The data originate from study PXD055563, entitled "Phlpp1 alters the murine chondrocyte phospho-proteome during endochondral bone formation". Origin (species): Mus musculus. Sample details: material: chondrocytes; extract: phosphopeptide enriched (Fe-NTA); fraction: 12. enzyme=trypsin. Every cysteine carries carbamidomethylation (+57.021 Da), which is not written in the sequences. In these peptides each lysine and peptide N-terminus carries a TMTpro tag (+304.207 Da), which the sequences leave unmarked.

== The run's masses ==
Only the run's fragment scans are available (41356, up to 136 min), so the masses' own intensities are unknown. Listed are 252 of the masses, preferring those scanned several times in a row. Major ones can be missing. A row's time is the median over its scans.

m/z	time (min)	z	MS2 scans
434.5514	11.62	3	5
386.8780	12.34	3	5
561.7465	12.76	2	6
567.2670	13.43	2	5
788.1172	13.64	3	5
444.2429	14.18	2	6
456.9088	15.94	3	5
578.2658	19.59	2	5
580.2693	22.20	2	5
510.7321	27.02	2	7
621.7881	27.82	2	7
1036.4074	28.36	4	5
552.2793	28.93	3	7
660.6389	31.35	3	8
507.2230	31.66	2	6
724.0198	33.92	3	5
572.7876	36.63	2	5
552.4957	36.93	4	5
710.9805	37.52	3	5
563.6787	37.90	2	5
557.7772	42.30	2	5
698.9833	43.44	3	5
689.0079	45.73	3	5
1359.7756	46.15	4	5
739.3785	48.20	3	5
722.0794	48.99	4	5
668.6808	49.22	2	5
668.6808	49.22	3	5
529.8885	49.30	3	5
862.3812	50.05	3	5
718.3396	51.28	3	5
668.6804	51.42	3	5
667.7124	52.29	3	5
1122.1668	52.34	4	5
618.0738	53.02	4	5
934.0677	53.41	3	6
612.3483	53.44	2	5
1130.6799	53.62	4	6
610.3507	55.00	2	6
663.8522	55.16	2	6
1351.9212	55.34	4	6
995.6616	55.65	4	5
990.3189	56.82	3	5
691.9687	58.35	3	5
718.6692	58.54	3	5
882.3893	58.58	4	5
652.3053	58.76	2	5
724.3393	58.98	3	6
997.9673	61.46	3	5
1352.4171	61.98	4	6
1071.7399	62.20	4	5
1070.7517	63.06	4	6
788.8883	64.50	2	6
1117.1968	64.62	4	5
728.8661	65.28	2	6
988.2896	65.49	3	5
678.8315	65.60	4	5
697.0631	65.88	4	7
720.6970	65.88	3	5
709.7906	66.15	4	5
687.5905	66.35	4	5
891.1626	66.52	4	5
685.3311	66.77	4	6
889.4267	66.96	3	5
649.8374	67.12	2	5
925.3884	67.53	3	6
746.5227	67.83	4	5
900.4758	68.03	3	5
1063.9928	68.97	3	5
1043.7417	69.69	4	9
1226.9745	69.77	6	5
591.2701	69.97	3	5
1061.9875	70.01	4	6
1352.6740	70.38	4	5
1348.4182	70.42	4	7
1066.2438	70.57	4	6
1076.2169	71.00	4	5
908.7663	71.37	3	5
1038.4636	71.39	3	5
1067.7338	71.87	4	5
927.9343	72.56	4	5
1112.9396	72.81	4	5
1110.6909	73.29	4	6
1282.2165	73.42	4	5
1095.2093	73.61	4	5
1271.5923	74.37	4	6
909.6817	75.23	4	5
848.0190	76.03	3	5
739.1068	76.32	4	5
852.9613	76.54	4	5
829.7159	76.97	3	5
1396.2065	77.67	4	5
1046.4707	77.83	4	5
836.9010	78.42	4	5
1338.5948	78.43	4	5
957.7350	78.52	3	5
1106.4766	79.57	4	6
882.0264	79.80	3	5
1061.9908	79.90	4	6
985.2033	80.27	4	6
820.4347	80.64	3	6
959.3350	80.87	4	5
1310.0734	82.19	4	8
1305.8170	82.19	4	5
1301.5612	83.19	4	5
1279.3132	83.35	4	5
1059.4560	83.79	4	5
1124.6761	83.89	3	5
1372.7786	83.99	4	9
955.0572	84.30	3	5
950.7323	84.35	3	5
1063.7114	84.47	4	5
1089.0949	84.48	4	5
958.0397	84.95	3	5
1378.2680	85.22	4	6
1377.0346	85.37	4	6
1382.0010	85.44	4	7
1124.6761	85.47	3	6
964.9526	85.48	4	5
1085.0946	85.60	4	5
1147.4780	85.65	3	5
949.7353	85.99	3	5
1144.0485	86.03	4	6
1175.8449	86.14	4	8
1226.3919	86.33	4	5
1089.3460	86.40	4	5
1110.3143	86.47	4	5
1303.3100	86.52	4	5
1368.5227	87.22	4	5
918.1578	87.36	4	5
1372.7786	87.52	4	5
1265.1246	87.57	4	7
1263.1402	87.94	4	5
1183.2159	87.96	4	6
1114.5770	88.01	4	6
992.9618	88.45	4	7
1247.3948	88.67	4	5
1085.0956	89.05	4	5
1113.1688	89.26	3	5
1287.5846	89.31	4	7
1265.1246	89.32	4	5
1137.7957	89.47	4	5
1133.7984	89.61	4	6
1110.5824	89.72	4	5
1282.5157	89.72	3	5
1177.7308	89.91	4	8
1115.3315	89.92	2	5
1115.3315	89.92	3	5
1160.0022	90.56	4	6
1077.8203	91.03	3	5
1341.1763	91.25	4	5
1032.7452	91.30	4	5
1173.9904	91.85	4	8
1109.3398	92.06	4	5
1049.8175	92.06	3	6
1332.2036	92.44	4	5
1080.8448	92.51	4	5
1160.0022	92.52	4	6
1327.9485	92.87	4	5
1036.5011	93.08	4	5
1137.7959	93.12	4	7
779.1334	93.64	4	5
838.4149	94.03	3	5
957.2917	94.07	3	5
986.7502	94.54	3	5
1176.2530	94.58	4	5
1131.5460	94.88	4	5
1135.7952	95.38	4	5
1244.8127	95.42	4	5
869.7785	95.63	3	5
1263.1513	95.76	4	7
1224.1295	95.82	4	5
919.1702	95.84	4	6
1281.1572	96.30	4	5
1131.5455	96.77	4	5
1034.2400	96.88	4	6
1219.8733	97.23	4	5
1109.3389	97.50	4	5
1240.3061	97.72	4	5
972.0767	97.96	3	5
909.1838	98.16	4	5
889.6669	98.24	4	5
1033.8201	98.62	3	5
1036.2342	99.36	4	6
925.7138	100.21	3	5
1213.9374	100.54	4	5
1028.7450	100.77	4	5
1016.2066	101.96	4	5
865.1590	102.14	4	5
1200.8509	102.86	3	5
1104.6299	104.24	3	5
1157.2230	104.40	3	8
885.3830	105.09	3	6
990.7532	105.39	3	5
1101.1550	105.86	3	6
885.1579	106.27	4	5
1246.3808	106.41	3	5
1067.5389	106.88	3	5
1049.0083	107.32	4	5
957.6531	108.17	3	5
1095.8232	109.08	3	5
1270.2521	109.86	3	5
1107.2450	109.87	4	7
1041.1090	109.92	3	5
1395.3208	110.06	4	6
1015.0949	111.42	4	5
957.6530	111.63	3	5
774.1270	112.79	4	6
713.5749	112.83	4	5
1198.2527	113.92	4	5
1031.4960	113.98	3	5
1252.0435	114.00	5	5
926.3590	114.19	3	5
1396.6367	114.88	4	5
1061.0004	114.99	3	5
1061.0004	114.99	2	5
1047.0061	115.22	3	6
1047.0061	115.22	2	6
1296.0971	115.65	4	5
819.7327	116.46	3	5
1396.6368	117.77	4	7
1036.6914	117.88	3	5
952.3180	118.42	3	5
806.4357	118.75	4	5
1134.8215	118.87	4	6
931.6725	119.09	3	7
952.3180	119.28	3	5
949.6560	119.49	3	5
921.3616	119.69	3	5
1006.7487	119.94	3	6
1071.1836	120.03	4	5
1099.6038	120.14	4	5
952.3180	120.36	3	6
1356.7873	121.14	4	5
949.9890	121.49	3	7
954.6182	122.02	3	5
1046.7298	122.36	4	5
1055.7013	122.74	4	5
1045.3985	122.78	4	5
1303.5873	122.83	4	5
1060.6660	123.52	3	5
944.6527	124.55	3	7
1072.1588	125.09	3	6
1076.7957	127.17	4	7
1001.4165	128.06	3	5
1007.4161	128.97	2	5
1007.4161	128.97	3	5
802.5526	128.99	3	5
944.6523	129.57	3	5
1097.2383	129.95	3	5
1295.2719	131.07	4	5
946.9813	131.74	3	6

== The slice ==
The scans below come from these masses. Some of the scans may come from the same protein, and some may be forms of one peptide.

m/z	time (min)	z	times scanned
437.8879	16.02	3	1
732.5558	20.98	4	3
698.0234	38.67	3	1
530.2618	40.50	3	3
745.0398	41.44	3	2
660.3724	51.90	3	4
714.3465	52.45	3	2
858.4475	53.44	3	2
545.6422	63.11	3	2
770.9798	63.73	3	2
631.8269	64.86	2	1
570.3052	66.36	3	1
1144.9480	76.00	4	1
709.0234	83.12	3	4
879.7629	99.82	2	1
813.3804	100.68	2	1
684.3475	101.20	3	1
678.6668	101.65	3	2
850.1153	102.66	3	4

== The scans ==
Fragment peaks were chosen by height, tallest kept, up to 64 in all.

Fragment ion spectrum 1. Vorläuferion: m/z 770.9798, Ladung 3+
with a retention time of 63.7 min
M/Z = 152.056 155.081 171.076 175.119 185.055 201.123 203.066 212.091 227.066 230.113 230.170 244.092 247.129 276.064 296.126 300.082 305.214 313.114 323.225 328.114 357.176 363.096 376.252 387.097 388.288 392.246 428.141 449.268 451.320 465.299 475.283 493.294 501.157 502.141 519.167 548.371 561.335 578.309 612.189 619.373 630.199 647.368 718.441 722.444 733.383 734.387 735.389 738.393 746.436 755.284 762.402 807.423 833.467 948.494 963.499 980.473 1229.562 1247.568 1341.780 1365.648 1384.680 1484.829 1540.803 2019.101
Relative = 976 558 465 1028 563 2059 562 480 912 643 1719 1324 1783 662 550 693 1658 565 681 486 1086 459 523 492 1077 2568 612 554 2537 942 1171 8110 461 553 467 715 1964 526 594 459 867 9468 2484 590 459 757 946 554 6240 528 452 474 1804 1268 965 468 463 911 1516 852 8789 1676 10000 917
Match: STPGVSDDS(ph)DQCDSTQDI (prob. 50%) / STPGVSDDSDQCDS(ph)TQDI (prob. 25%) / STPGVSDDSDQCDST(ph)QDI (prob. 10%)
These differ only in where the modification sits.
Peak assignments (top candidate):
647.368: b4
493.294: b2
746.436: b5
392.246: b1
718.441: a5
833.467: b6
247.129: y2
305.214: intact tag
948.494: b7
475.283: b2-H2O
357.176: y3-H2O
465.299: a2
1247.568: b10-H3PO4
619.373: a4
363.096: internal-CDS

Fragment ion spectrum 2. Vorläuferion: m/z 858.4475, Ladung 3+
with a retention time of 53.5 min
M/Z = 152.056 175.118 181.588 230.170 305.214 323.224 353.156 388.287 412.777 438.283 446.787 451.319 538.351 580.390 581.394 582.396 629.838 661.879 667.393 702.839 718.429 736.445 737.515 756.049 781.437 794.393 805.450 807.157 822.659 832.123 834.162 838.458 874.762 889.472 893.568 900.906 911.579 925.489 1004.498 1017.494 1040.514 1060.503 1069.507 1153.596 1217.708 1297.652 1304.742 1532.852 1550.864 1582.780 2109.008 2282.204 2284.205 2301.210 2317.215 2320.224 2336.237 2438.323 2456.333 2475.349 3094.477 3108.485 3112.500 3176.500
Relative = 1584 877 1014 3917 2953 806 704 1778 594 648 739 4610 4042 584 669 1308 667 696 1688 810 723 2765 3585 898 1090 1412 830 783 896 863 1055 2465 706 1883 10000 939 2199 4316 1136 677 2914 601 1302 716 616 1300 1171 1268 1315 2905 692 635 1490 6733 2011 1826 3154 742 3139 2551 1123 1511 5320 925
Match: KSSPS(ph)TGSLDSGNESK (prob. 55%) / KSSPST(ph)GSLDSGNESK (prob. 25%) / KSS(ph)PSTGSLDSGNESK (prob. 15%) / KSSPSTGS(ph)LDSGNESK (prob. 5%)
These differ only in where the modification sits.
Peak assignments (top candidate):
893.568: b3-H2O
451.319: y1
925.489: y6
538.351: y2
737.515: b1
305.214: intact tag
1040.514: y7
838.458: y5
911.579: b3
667.393: y3
1550.864: b10-H3PO4
1297.652: y10
781.437: y4
718.429: b9-H3PO4++
1153.596: y8
661.879: b8-H3PO4++
629.838: b6-H2O++
412.777: b2++

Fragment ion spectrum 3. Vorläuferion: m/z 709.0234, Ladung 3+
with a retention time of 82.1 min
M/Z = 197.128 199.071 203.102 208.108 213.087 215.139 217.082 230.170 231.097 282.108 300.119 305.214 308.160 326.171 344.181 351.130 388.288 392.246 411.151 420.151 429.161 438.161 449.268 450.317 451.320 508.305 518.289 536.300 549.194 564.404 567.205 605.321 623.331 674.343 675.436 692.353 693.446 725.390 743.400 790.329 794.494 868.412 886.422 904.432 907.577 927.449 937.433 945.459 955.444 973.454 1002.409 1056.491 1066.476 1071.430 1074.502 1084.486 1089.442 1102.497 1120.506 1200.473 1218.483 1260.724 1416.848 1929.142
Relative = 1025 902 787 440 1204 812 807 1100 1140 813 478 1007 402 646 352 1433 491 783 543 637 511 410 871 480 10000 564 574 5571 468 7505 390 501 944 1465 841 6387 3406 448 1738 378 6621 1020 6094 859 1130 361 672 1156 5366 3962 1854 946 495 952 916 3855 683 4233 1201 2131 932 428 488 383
Match: SGSSS(ph)PDSEITELK (prob. 98%)
Peak assignments:
451.320: y1
564.404: y2
794.494: y4
692.353: b5-H3PO4
536.300: b3
693.446: y3
1200.473: b9-H2O
1002.409: b7
213.087: internal-PD
1120.506: b9-H3PO4
231.097: internal-TE
907.577: y5
197.128: internal-IT-H2O
305.214: intact tag
1071.430: b8-H2O
623.331: b4
1218.483: b9
199.071: internal-SE-H2O
449.268: b2
904.432: b7-H3PO4
675.436: y3-H2O
282.108: internal-PDS-H2O
215.139: internal-IT
217.082: internal-SE
203.102: internal-TE-CO
392.246: b1
1089.442: b8
326.171: internal-EIT-H2O
518.289: b3-H2O
508.305: a3
429.161: internal-PDSE
605.321: b4-H2O
300.119: internal-PDS
790.329: b5
344.181: internal-EIT

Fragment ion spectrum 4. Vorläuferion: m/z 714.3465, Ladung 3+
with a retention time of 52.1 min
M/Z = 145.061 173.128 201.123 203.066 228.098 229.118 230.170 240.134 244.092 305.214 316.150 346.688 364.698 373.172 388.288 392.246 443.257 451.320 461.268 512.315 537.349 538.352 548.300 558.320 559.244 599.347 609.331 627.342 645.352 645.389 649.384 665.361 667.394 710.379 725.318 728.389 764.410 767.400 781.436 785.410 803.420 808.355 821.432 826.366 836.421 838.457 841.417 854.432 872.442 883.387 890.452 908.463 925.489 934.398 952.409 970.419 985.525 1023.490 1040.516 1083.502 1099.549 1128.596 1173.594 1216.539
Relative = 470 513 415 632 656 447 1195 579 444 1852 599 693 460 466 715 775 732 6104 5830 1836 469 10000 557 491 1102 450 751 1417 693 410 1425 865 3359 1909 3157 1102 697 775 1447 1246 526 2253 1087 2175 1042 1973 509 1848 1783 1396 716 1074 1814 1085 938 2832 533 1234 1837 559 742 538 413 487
Match: SS(ph)PSTGSLDSGNESK (prob. 98%)
Peak assignments:
538.352: y2
451.320: y1
461.268: b2-H3PO4
667.394: y3
725.318: b4-H2O
970.419: b7-H2O
826.366: b5-H2O
838.457: y5
305.214: intact tag
1040.516: y7
925.489: y6
781.436: y4
649.384: y3-H2O
883.387: b6-H2O
1023.490: y7-NH3
559.244: b2
821.432: y5-NH3
908.463: y6-NH3
392.246: b1
890.452: b7-H3PO4
764.410: y4-NH3
645.352: b4-H3PO4
203.066: internal-DS
316.150: internal-SLD
1083.502: b8-H2O
803.420: b6-H3PO4
173.128: internal-SL-CO
558.320: b3-H3PO4
1216.539: b9
145.061: internal-GS
373.172: internal-GSLD
229.118: internal-LD
244.092: internal-NE
201.123: internal-SL

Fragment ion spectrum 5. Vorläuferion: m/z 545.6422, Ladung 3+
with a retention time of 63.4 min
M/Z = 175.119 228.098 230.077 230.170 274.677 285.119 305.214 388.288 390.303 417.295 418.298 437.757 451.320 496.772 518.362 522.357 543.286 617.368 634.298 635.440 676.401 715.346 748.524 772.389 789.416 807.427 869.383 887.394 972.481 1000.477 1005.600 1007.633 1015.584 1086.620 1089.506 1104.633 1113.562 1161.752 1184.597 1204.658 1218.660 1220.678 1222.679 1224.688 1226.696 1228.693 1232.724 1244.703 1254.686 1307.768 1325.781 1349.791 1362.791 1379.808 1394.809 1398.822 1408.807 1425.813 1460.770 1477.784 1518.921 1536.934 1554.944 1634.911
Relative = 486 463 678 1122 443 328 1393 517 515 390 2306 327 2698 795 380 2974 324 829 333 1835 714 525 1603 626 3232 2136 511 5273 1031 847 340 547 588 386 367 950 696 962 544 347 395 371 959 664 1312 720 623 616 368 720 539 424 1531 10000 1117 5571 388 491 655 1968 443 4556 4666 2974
Match: SRS(ph)GDILAK (prob. 95%)
Peak assignments:
887.394: b5
789.416: b5-H3PO4
522.357: y2
1634.911: precursor
451.320: y1
635.440: y3
748.524: y4
305.214: intact tag
972.481: a6
1000.477: b6
617.368: b3-H3PO4
1113.562: b7
1015.584: b7-H3PO4
1184.597: b8
715.346: b3
869.383: b5-H2O
274.677: b2++
1086.620: b8-H3PO4

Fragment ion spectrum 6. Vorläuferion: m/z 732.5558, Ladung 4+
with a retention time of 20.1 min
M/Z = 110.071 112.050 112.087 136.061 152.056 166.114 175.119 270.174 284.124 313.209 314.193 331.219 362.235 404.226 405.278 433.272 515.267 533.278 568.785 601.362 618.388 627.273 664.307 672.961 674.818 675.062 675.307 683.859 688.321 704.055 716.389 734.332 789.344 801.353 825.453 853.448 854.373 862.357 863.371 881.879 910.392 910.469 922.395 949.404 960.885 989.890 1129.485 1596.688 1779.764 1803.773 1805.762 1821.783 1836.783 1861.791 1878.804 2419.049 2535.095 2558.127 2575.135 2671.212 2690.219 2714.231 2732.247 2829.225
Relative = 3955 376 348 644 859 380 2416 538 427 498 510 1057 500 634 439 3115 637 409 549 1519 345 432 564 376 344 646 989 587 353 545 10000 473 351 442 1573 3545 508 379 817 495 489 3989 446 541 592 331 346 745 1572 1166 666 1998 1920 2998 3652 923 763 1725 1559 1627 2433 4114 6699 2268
Match: GAPADHGPEGSGGERHS(ph)DT(ph)DSDRR (prob. 30%) / GAPADHGPEGS(ph)GGERHS(ph)DTDSDRR (prob. 20%) / GAPADHGPEGS(ph)GGERHSDT(ph)DSDRR (prob. 15%) / GAPADHGPEGSGGERHS(ph)DTDS(ph)DRR (prob. 10%)
These differ only in where the modification sits.
Peak assignments (top candidate):
716.389: b5
910.469: b7
110.071: Imm-H
853.448: b6
433.272: b2
175.119: y1
825.453: a6
601.362: b4
331.219: y2
515.267: y4-H2O
568.785: b9++
314.193: y2-NH3
362.235: b1
313.209: y2-H2O
405.278: a2
284.124: internal-PAD
533.278: y4
166.114: y2++
112.087: Imm-R-NH3

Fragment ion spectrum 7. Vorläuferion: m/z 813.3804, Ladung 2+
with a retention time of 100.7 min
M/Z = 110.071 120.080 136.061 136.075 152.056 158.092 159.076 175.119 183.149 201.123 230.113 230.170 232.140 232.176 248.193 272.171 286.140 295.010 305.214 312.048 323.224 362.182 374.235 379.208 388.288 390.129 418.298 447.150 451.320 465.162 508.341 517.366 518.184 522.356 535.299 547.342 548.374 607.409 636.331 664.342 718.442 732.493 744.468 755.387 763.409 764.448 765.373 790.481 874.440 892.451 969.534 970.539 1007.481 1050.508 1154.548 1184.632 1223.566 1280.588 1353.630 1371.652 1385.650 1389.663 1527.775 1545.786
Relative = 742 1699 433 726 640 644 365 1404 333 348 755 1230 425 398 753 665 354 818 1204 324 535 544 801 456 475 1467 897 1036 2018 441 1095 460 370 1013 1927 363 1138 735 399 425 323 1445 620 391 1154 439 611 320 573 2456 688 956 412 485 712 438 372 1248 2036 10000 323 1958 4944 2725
Match: S(ph)FDEVEGVFGR (prob. 99%)
Peak assignments:
892.451: y8
535.299: y5
120.080: Imm-F
175.119: y1
305.214: intact tag
763.409: y7
1154.548: y10
158.092: y1-NH3
765.373: b4-H3PO4
874.440: y8-H2O
362.182: y3-NH3
1050.508: b7-H3PO4
379.208: y3
664.342: y6
232.140: y2
1007.481: y9
636.331: b3-H3PO4
286.140: internal-VEG

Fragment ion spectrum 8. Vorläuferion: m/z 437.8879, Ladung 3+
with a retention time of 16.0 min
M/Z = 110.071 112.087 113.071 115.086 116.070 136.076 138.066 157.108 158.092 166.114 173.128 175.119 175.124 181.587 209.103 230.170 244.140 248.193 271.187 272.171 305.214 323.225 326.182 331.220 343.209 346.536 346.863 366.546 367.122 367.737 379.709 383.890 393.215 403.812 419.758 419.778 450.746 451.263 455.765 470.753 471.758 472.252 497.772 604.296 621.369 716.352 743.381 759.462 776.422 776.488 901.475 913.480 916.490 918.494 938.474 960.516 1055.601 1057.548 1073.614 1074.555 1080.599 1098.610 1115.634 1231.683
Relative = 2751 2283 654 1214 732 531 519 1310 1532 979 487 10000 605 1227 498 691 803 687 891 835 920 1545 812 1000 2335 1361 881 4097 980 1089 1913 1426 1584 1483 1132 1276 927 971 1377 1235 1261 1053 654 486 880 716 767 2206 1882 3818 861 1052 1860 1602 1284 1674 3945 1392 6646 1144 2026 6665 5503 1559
Match: not identified

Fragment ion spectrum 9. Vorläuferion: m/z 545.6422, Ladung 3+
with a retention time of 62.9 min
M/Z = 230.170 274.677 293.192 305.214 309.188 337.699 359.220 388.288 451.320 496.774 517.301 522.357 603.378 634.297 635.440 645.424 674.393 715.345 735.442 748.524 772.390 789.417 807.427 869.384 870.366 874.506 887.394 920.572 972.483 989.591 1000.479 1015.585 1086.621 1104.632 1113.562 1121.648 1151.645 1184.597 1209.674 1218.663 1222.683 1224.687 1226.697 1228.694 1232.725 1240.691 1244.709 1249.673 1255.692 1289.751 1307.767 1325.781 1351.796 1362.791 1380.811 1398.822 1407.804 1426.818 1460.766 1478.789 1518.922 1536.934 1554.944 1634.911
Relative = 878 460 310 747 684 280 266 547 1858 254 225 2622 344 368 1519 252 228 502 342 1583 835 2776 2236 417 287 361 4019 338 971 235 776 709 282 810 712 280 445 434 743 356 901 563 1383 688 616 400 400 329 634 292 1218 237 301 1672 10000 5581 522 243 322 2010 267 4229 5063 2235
Same precursor as scan 5 and at about the same time. Shared peaks include that scan's b5, b6, b7, b8, y1, y2, y3 and y4.
Match: SRS(ph)GDILAK (prob. 95%)
Peak assignments:
887.394: b5
789.417: b5-H3PO4
522.357: y2
1634.911: precursor
451.320: y1
748.524: y4
635.440: y3
972.483: a6
1000.479: b6
305.214: intact tag
1113.562: b7
1015.585: b7-H3PO4
309.188: b3-H3PO4++
715.345: b3
274.677: b2++
1184.597: b8
869.384: b5-H2O
920.572: y6
870.366: b5-NH3
1086.621: b8-H3PO4
337.699: b4-H3PO4++
989.591: y7-H3PO4
674.393: b4-H3PO4

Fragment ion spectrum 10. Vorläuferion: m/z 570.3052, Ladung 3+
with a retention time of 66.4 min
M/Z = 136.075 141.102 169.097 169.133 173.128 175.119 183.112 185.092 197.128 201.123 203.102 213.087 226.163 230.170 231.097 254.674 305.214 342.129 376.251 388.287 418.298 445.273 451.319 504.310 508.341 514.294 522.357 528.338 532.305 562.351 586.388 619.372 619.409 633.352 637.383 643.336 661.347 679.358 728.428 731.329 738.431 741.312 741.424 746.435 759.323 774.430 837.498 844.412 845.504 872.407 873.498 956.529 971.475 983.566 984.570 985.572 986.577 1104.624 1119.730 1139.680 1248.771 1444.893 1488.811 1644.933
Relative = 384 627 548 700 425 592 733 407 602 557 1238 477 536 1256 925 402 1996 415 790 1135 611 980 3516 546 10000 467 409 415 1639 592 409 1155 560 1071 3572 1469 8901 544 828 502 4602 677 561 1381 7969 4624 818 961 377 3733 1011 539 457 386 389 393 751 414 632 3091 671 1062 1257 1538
Match: AS(ph)SEIVTEGK (prob. 90%) / ASS(ph)EIVTEGK (prob. 10%)
These differ only in where the modification sits.
Peak assignments (top candidate):
508.341: y2
661.347: b4-H3PO4
759.323: b4
774.430: b5-H3PO4
738.431: y4
872.407: b5
637.383: y3
451.319: y1
305.214: intact tag
532.305: b3-H3PO4
203.102: internal-TE-CO
619.372: y3-H2O
873.498: b6-H3PO4
445.273: b2-H3PO4
844.412: a5
231.097: internal-TE
837.498: y5
376.251: b1
183.112: internal-VT-H2O
741.312: b4-H2O
201.123: internal-VT
226.163: y1++
731.329: a4
213.087: internal-TE-H2O
971.475: b6
173.128: internal-VT-CO
254.674: y2++

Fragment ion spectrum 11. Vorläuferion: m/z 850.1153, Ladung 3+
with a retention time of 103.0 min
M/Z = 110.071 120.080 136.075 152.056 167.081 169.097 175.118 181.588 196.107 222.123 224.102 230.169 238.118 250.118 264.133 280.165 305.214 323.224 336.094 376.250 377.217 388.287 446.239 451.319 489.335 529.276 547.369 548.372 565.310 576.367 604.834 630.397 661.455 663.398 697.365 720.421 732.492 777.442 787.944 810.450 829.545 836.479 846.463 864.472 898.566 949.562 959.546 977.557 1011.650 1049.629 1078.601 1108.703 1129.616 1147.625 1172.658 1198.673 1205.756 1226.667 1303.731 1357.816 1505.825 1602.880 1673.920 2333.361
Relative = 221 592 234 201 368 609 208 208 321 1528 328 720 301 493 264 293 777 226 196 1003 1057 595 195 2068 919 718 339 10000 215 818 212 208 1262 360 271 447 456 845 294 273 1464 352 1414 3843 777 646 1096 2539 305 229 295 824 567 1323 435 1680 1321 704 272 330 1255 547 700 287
Match: ALSSGGSITS(ph)PPLS(ph)PALPK (prob. 98%)
Peak assignments:
548.372: y2
864.472: b7
977.557: b8
451.319: y1
829.545: y5
846.463: b7-H2O
1147.625: b10-H3PO4
1205.756: y9-H3PO4
661.455: y3
959.546: b8-H2O
376.250: b1
489.335: b2
777.442: b6
1108.703: y8-H3PO4
576.367: b3
305.214: intact tag
898.566: y6-H3PO4
1673.920: y13-H3PO4
949.562: a8
169.097: internal-PA
732.492: y4
720.421: b5
663.398: b4
836.479: a7
1011.650: y7-H3PO4
1078.601: b9
1303.731: y9
336.094: internal-S(ph)PA

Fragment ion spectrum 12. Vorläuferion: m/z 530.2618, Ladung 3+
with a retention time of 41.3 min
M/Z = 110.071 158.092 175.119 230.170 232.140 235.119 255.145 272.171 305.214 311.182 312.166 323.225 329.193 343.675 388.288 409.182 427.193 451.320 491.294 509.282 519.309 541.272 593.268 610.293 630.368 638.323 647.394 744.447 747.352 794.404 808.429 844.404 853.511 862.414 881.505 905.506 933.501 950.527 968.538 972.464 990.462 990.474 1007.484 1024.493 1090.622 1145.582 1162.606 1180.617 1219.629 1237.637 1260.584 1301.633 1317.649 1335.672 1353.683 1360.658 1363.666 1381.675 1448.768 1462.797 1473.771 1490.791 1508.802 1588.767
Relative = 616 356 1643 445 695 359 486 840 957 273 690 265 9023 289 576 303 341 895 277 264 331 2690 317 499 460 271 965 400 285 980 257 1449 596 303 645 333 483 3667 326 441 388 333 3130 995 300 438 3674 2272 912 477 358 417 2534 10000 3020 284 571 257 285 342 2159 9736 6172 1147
Match: WRPHS(ph)PDGPR (prob. 99%)
Peak assignments:
329.193: y3
1162.606: b7-H3PO4
950.527: b5-H3PO4
541.272: y5
175.119: y1
844.404: y8-H3PO4
1588.767: precursor
647.394: b2
305.214: intact tag
1219.629: b8-H3PO4
272.171: y2
312.166: y3-NH3
881.505: b4
110.071: Imm-H
853.511: a4
610.293: y6-H3PO4
255.145: y2-NH3
630.368: b2-NH3
744.447: b3
1260.584: b7
158.092: y1-NH3
427.193: y4-NH3
747.352: y7-H3PO4
491.294: b1
311.182: y3-H2O

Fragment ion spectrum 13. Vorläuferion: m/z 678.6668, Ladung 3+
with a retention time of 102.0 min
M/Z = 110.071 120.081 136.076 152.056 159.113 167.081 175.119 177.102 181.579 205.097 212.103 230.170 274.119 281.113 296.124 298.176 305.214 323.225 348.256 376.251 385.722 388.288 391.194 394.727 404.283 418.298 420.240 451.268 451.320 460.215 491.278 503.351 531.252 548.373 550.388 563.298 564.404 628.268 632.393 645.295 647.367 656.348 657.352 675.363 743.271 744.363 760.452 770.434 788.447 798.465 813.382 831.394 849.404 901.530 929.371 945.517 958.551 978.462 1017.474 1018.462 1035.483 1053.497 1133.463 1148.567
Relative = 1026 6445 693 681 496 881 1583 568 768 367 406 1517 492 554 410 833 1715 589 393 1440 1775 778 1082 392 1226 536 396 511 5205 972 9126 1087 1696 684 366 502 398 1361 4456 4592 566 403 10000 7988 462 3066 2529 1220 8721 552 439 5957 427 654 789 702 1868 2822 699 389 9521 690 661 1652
Match: ADPSLLGFSVNAS(ph)SER (prob. 95%)
Peak assignments:
657.352: b4-H2O
1035.483: y10-H3PO4
491.278: b2
788.447: b5
675.363: b4
120.081: Imm-F
831.394: y8-H3PO4
645.295: y6-H3PO4
744.363: y7-H3PO4
978.462: y9-H3PO4
760.452: a5
958.551: b7
305.214: intact tag
531.252: y5-H3PO4
1148.567: y11-H3PO4
175.119: y1
376.251: b1
770.434: b5-H2O
391.194: y3
460.215: y4-H3PO4
298.176: internal-PSL
929.371: y8
1133.463: y10
901.530: b6
177.102: internal-GF-CO
647.367: a4
743.271: y6
348.256: a1
205.097: internal-GF

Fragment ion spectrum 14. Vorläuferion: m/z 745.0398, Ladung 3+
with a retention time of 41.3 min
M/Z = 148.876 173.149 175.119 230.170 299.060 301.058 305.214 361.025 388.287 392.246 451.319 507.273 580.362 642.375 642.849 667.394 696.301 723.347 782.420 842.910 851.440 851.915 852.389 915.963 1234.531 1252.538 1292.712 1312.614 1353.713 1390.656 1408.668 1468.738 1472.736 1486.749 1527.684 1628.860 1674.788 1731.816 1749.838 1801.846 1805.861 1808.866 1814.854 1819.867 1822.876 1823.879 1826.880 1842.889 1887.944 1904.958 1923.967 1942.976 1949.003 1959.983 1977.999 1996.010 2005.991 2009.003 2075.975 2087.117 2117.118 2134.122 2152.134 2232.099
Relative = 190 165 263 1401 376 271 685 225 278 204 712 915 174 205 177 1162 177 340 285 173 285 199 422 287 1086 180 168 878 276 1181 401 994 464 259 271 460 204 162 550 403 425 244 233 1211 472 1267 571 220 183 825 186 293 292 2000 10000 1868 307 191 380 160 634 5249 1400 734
Match: SDSEEKS(ph)DSEK (prob. 99%)
Peak assignments:
667.394: y3
1468.738: b8-H3PO4
507.273: b2
451.319: y1
305.214: intact tag
1628.860: y9-H3PO4
852.389: b5
723.347: b4
782.420: y4
851.440: y5-H3PO4
1353.713: b7-H3PO4
642.375: y6-H3PO4++
392.246: b1
642.849: b6++
580.362: y2
842.910: b10-H3PO4++

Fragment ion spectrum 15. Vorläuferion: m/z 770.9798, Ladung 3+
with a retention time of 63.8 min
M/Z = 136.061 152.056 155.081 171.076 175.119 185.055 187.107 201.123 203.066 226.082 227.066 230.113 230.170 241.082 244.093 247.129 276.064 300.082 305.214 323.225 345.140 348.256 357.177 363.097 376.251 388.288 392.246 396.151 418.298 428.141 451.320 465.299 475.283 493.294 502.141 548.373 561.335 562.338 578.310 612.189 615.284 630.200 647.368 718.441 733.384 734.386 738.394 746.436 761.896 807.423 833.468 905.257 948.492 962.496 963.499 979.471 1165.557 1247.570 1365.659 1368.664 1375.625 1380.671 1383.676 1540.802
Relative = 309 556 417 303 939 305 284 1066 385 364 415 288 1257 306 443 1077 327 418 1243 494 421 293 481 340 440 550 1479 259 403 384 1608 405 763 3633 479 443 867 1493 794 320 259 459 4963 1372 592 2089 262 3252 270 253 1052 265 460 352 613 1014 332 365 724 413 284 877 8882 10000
Match: STPGVSDDS(ph)DQCDSTQDI (prob. 60%) / STPGVSDDSDQCDS(ph)TQDI (prob. 25%) / STPGVSDDSDQCDST(ph)QDI (prob. 10%)
These differ only in where the modification sits.
Peak assignments (top candidate):
647.368: b4
493.294: b2
746.436: b5
392.246: b1
718.441: a5
305.214: intact tag
247.129: y2
833.468: b6
475.283: b2-H2O
357.177: y3-H2O
948.492: b7
345.140: internal-TQD
465.299: a2
1247.570: b10-H3PO4
363.097: internal-CDS
1375.625: b11-H3PO4

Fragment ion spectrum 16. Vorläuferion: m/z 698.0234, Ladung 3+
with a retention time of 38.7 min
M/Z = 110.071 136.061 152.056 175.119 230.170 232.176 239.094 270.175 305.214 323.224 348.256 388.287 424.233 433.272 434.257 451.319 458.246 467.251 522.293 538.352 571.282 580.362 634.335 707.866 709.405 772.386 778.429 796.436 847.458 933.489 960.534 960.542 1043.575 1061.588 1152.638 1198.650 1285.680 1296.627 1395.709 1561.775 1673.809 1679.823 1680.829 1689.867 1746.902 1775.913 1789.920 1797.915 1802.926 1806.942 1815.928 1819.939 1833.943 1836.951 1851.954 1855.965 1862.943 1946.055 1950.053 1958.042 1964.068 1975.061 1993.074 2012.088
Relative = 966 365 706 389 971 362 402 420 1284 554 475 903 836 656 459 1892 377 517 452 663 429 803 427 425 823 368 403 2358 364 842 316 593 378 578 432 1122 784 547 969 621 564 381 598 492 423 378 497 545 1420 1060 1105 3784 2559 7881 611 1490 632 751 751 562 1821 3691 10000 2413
Match: ERT(ph)SSLTHSEEK (prob. 35%) / ERTSS(ph)LTHSEEK (prob. 30%) / ERTS(ph)SLTHSEEK (prob. 30%)
These differ only in where the modification sits.
Peak assignments (top candidate):
796.436: y4
451.319: y1
305.214: intact tag
1198.650: b8-H3PO4
110.071: Imm-H
933.489: y5
424.233: b5-H3PO4++
709.405: y3
580.362: y2
1285.680: b9-H3PO4
960.542: b6-H3PO4
1061.588: b7-H3PO4
1296.627: b8
467.251: y5++
434.257: b1
571.282: b7-H2O++
707.866: b10-H3PO4++
778.429: y4-H2O
458.246: y5-H2O++
772.386: b11-H3PO4++
847.458: b5-H3PO4

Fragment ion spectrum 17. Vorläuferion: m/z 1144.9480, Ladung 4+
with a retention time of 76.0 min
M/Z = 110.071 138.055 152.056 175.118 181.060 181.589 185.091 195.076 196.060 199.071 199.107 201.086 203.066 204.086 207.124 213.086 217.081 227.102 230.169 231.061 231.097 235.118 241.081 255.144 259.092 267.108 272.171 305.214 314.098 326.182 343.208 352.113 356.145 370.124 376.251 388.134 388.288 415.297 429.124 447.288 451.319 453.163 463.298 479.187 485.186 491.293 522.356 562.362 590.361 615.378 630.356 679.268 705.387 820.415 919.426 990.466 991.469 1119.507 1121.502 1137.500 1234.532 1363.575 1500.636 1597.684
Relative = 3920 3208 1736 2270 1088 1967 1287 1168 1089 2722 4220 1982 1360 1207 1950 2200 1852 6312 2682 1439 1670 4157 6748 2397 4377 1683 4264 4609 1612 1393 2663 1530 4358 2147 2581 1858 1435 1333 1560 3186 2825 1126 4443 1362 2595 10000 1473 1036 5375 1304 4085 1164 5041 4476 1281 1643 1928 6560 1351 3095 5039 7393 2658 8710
Match: WVDDSDDSGDTDDPEEEEEEAET(ph)PHEDEACESSIAPR (prob. 55%) / WVDDSDDS(ph)GDTDDPEEEEEEAETPHEDEACESSIAPR (prob. 20%) / WVDDSDDSGDT(ph)DDPEEEEEEAETPHEDEACESSIAPR (prob. 10%)
These differ only in where the modification sits.
Peak assignments (top candidate):
491.293: b1
1597.684: y14
1363.575: y12
241.081: internal-EE-H2O
1119.507: y10
227.102: internal-PE
590.361: b2
705.387: b3
1234.532: y11
305.214: intact tag
820.415: b4
463.298: a1
259.092: internal-EE
356.145: internal-PEE
272.171: y2
199.107: internal-PE-CO
235.118: internal-PH
630.356: y6
110.071: Imm-H
1137.500: b7
199.071: internal-DT-H2O
343.208: y3
1500.636: y13
485.186: internal-PEEE
255.144: y2-NH3
175.118: y1
213.086: internal-DP
370.124: internal-EEE-H2O
201.086: internal-EA
207.124: internal-PH-CO
991.469: y9 isotope
388.134: internal-EEE
217.081: internal-DT
267.108: internal-HE
231.097: internal-EE-CO
990.466: y9
231.061: internal-DD
326.182: y3-NH3
479.187: internal-PHED
203.066: internal-DS
185.091: internal-DP-CO
919.426: y8
679.268: internal-PHEDEA
562.362: a2

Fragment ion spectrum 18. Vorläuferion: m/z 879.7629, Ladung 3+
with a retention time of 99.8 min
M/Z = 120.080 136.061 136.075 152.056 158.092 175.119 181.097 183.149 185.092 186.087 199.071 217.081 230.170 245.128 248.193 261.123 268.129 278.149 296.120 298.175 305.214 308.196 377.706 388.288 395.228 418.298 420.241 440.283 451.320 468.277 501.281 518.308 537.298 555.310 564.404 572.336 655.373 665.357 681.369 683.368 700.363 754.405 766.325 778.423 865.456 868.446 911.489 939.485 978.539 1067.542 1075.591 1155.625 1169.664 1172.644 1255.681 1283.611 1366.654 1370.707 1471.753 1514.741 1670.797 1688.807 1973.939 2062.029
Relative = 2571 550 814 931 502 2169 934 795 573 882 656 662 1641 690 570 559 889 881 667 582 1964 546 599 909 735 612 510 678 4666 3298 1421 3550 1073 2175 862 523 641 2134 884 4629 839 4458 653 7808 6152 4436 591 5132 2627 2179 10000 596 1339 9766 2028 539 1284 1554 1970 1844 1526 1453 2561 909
Match: YSQANAQTDT(ph)PPLSPYPFVR isolated at M+1 (prob. 99%)
Peak assignments:
1075.591: y9
1172.644: y10
778.423: y6
865.456: y7
939.485: b6
683.368: b3
754.405: b4
868.446: b5
518.308: y4
468.277: b1
978.539: y8
120.080: Imm-F
1067.542: b7
555.310: b2
175.119: y1
665.357: b3-H2O
1255.681: y11-H3PO4
1471.753: y13-H3PO4
305.214: intact tag
1370.707: y12-H3PO4
501.281: y4-NH3
1366.654: b10-H3PO4
537.298: b2-H2O
681.369: y5
186.087: internal-AN
136.075: Imm-Y
395.228: internal-PPLS
245.128: internal-PF
440.283: a1
217.081: internal-TD
199.071: internal-TD-H2O
655.373: a3
1155.625: y10-NH3
911.489: a6
298.175: internal-PLS
185.092: internal-SP
261.123: internal-PY
308.196: internal-PPL
1283.611: b9
158.092: y1-NH3

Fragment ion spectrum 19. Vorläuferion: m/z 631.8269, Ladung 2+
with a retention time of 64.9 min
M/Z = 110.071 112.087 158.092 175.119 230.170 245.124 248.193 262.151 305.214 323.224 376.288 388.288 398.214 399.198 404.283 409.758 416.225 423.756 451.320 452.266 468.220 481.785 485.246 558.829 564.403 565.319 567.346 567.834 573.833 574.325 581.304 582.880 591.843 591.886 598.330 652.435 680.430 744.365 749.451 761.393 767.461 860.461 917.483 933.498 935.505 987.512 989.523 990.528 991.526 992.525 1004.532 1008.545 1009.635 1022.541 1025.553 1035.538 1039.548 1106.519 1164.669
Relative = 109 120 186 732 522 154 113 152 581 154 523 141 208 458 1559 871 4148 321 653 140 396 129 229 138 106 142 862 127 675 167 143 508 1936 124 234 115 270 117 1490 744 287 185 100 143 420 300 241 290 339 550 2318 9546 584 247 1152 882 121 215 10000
Match: VYLS(ph)PGSR (prob. 99%)
Peak assignments:
416.225: y4
404.283: b1
749.451: b4-H3PO4
567.346: b2
761.393: y7-H3PO4
175.119: y1
305.214: intact tag
376.288: a1
399.198: y4-NH3
680.430: b3
598.330: y6-H3PO4
485.246: y5-H3PO4
398.214: y4-H2O
158.092: y1-NH3
245.124: y2-NH3
262.151: y2
112.087: Imm-R-NH3
652.435: a3

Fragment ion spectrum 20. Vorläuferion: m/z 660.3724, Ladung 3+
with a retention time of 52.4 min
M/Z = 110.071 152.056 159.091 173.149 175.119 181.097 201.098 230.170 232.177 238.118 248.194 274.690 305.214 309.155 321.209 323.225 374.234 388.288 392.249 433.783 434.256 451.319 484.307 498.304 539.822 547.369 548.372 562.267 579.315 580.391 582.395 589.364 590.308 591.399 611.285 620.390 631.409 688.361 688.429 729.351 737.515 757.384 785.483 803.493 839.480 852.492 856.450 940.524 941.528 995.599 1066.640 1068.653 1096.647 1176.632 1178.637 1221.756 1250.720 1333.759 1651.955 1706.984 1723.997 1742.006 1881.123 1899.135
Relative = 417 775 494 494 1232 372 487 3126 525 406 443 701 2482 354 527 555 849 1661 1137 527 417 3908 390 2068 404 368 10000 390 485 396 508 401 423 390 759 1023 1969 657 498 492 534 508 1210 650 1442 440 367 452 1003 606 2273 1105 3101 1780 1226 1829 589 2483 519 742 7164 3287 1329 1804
Match: KEETPGT(ph)PK (prob. 95%)
Peak assignments:
548.372: y2
451.319: y1
1096.647: b4
1333.759: b7-H3PO4
305.214: intact tag
498.304: b3++
631.409: y3-H3PO4
785.483: y5-H3PO4
1068.653: a4
274.690: y2++
995.599: b3
1250.720: b6
737.515: b1
433.783: b2++
688.429: y4-H3PO4
539.822: b4-H2O++

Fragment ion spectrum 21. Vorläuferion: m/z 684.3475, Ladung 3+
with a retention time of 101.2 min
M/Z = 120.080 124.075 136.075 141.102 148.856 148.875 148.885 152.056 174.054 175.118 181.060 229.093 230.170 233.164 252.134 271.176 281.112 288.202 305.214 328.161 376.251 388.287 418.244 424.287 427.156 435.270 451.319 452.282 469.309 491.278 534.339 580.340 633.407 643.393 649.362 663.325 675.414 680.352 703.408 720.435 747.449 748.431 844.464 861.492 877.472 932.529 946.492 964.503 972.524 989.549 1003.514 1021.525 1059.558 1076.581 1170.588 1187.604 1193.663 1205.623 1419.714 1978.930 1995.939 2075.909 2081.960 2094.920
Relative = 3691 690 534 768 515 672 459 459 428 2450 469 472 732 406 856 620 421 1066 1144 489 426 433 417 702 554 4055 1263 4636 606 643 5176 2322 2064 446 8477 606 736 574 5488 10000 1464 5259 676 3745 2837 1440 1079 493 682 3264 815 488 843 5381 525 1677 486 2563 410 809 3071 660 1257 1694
Match: FQS(ph)VESGANNVVFIR (prob. 99%)
Peak assignments:
649.362: b3-H3PO4
1076.581: y10
748.431: b4-H3PO4
534.339: y4
452.282: b1
435.270: y3
861.492: y7
120.080: Imm-F
989.549: y9
877.472: b5-H3PO4
1205.623: y11
175.118: y1
580.340: b2
633.407: y5
1187.604: y11-H2O
747.449: y6
932.529: y8
305.214: intact tag
288.202: y2
1059.558: y10-NH3
424.287: a1
972.524: y9-NH3
844.464: y7-NH3
271.176: y2-NH3
964.503: b6-H3PO4
328.161: internal-NNV
1021.525: b7-H3PO4
229.093: internal-NN
418.244: y3-NH3
1419.714: b11-H3PO4

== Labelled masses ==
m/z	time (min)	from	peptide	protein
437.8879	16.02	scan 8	unknown	-
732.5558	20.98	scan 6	GAPADHGPEGSGGERHS(ph)DT(ph)DSDRR (only a guess)	Sec62, if the peptide is right
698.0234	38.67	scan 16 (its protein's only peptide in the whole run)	ERT(ph)SSLTHSEEK (site uncertain)	Ranbp3 (rests on one peptide)
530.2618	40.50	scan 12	WRPHS(ph)PDGPR	Gigyf2
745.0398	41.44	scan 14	SDSEEKS(ph)DSEK	Sec62
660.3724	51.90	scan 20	KEETPGT(ph)PK	Sec62
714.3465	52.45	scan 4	SS(ph)PSTGSLDSGNESK	Acap2
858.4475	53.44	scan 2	KSSPS(ph)TGSLDSGNESK (site uncertain)	Acap2
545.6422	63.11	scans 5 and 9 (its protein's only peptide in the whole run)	SRS(ph)GDILAK	Prr5 (rests on one peptide)
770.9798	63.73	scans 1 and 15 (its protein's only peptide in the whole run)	STPGVSDDS(ph)DQCDSTQDI (site uncertain)	Dtnbp1 (rests on one peptide)
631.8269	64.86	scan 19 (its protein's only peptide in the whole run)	VYLS(ph)PGSR	Cdkn1a (rests on one peptide)
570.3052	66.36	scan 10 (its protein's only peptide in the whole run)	AS(ph)SEIVTEGK (site uncertain)	Senp7 (rests on one peptide)
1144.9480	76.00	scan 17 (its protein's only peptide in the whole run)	WVDDSDDSGDTDDPEEEEEEAET(ph)PHEDEACESSIAPR (site uncertain)	Pde3a (rests on one peptide)
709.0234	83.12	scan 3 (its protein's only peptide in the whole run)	SGSSS(ph)PDSEITELK	Ctps1 (rests on one peptide)
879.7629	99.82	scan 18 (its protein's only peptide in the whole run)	YSQANAQTDT(ph)PPLSPYPFVR isolated at M+1	Rbl2 (rests on one peptide)
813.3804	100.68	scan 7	S(ph)FDEVEGVFGR	Gigyf2
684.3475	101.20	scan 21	FQS(ph)VESGANNVVFIR	Thumpd1
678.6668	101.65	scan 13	ADPSLLGFSVNAS(ph)SER	Gigyf2
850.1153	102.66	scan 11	ALSSGGSITS(ph)PPLS(ph)PALPK	Gigyf2

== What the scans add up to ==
- Scans 2 and 4: 2 peptides of Arf-GAP with coiled-coil, ANK repeat and PH domain-containing protein 2 (Acap2, Q6ZQK5). These scans cover residues 377-392 of its 770 residues.
- Scans 7, 11, 12 and 13: 4 peptides of GRB10-interacting GYF protein 2 (Gigyf2, Q6Y7W8). These scans cover residues 17-35, 140-150, 233-242 and 1264-1279 of its 1291 residues.
- Scans 14 and 20: 2 peptides of Translocation protein SEC62 (Sec62, Q8BU14). These scans cover residues 152-160 and 307-317 of its 398 residues. Scan 6 may belong here too.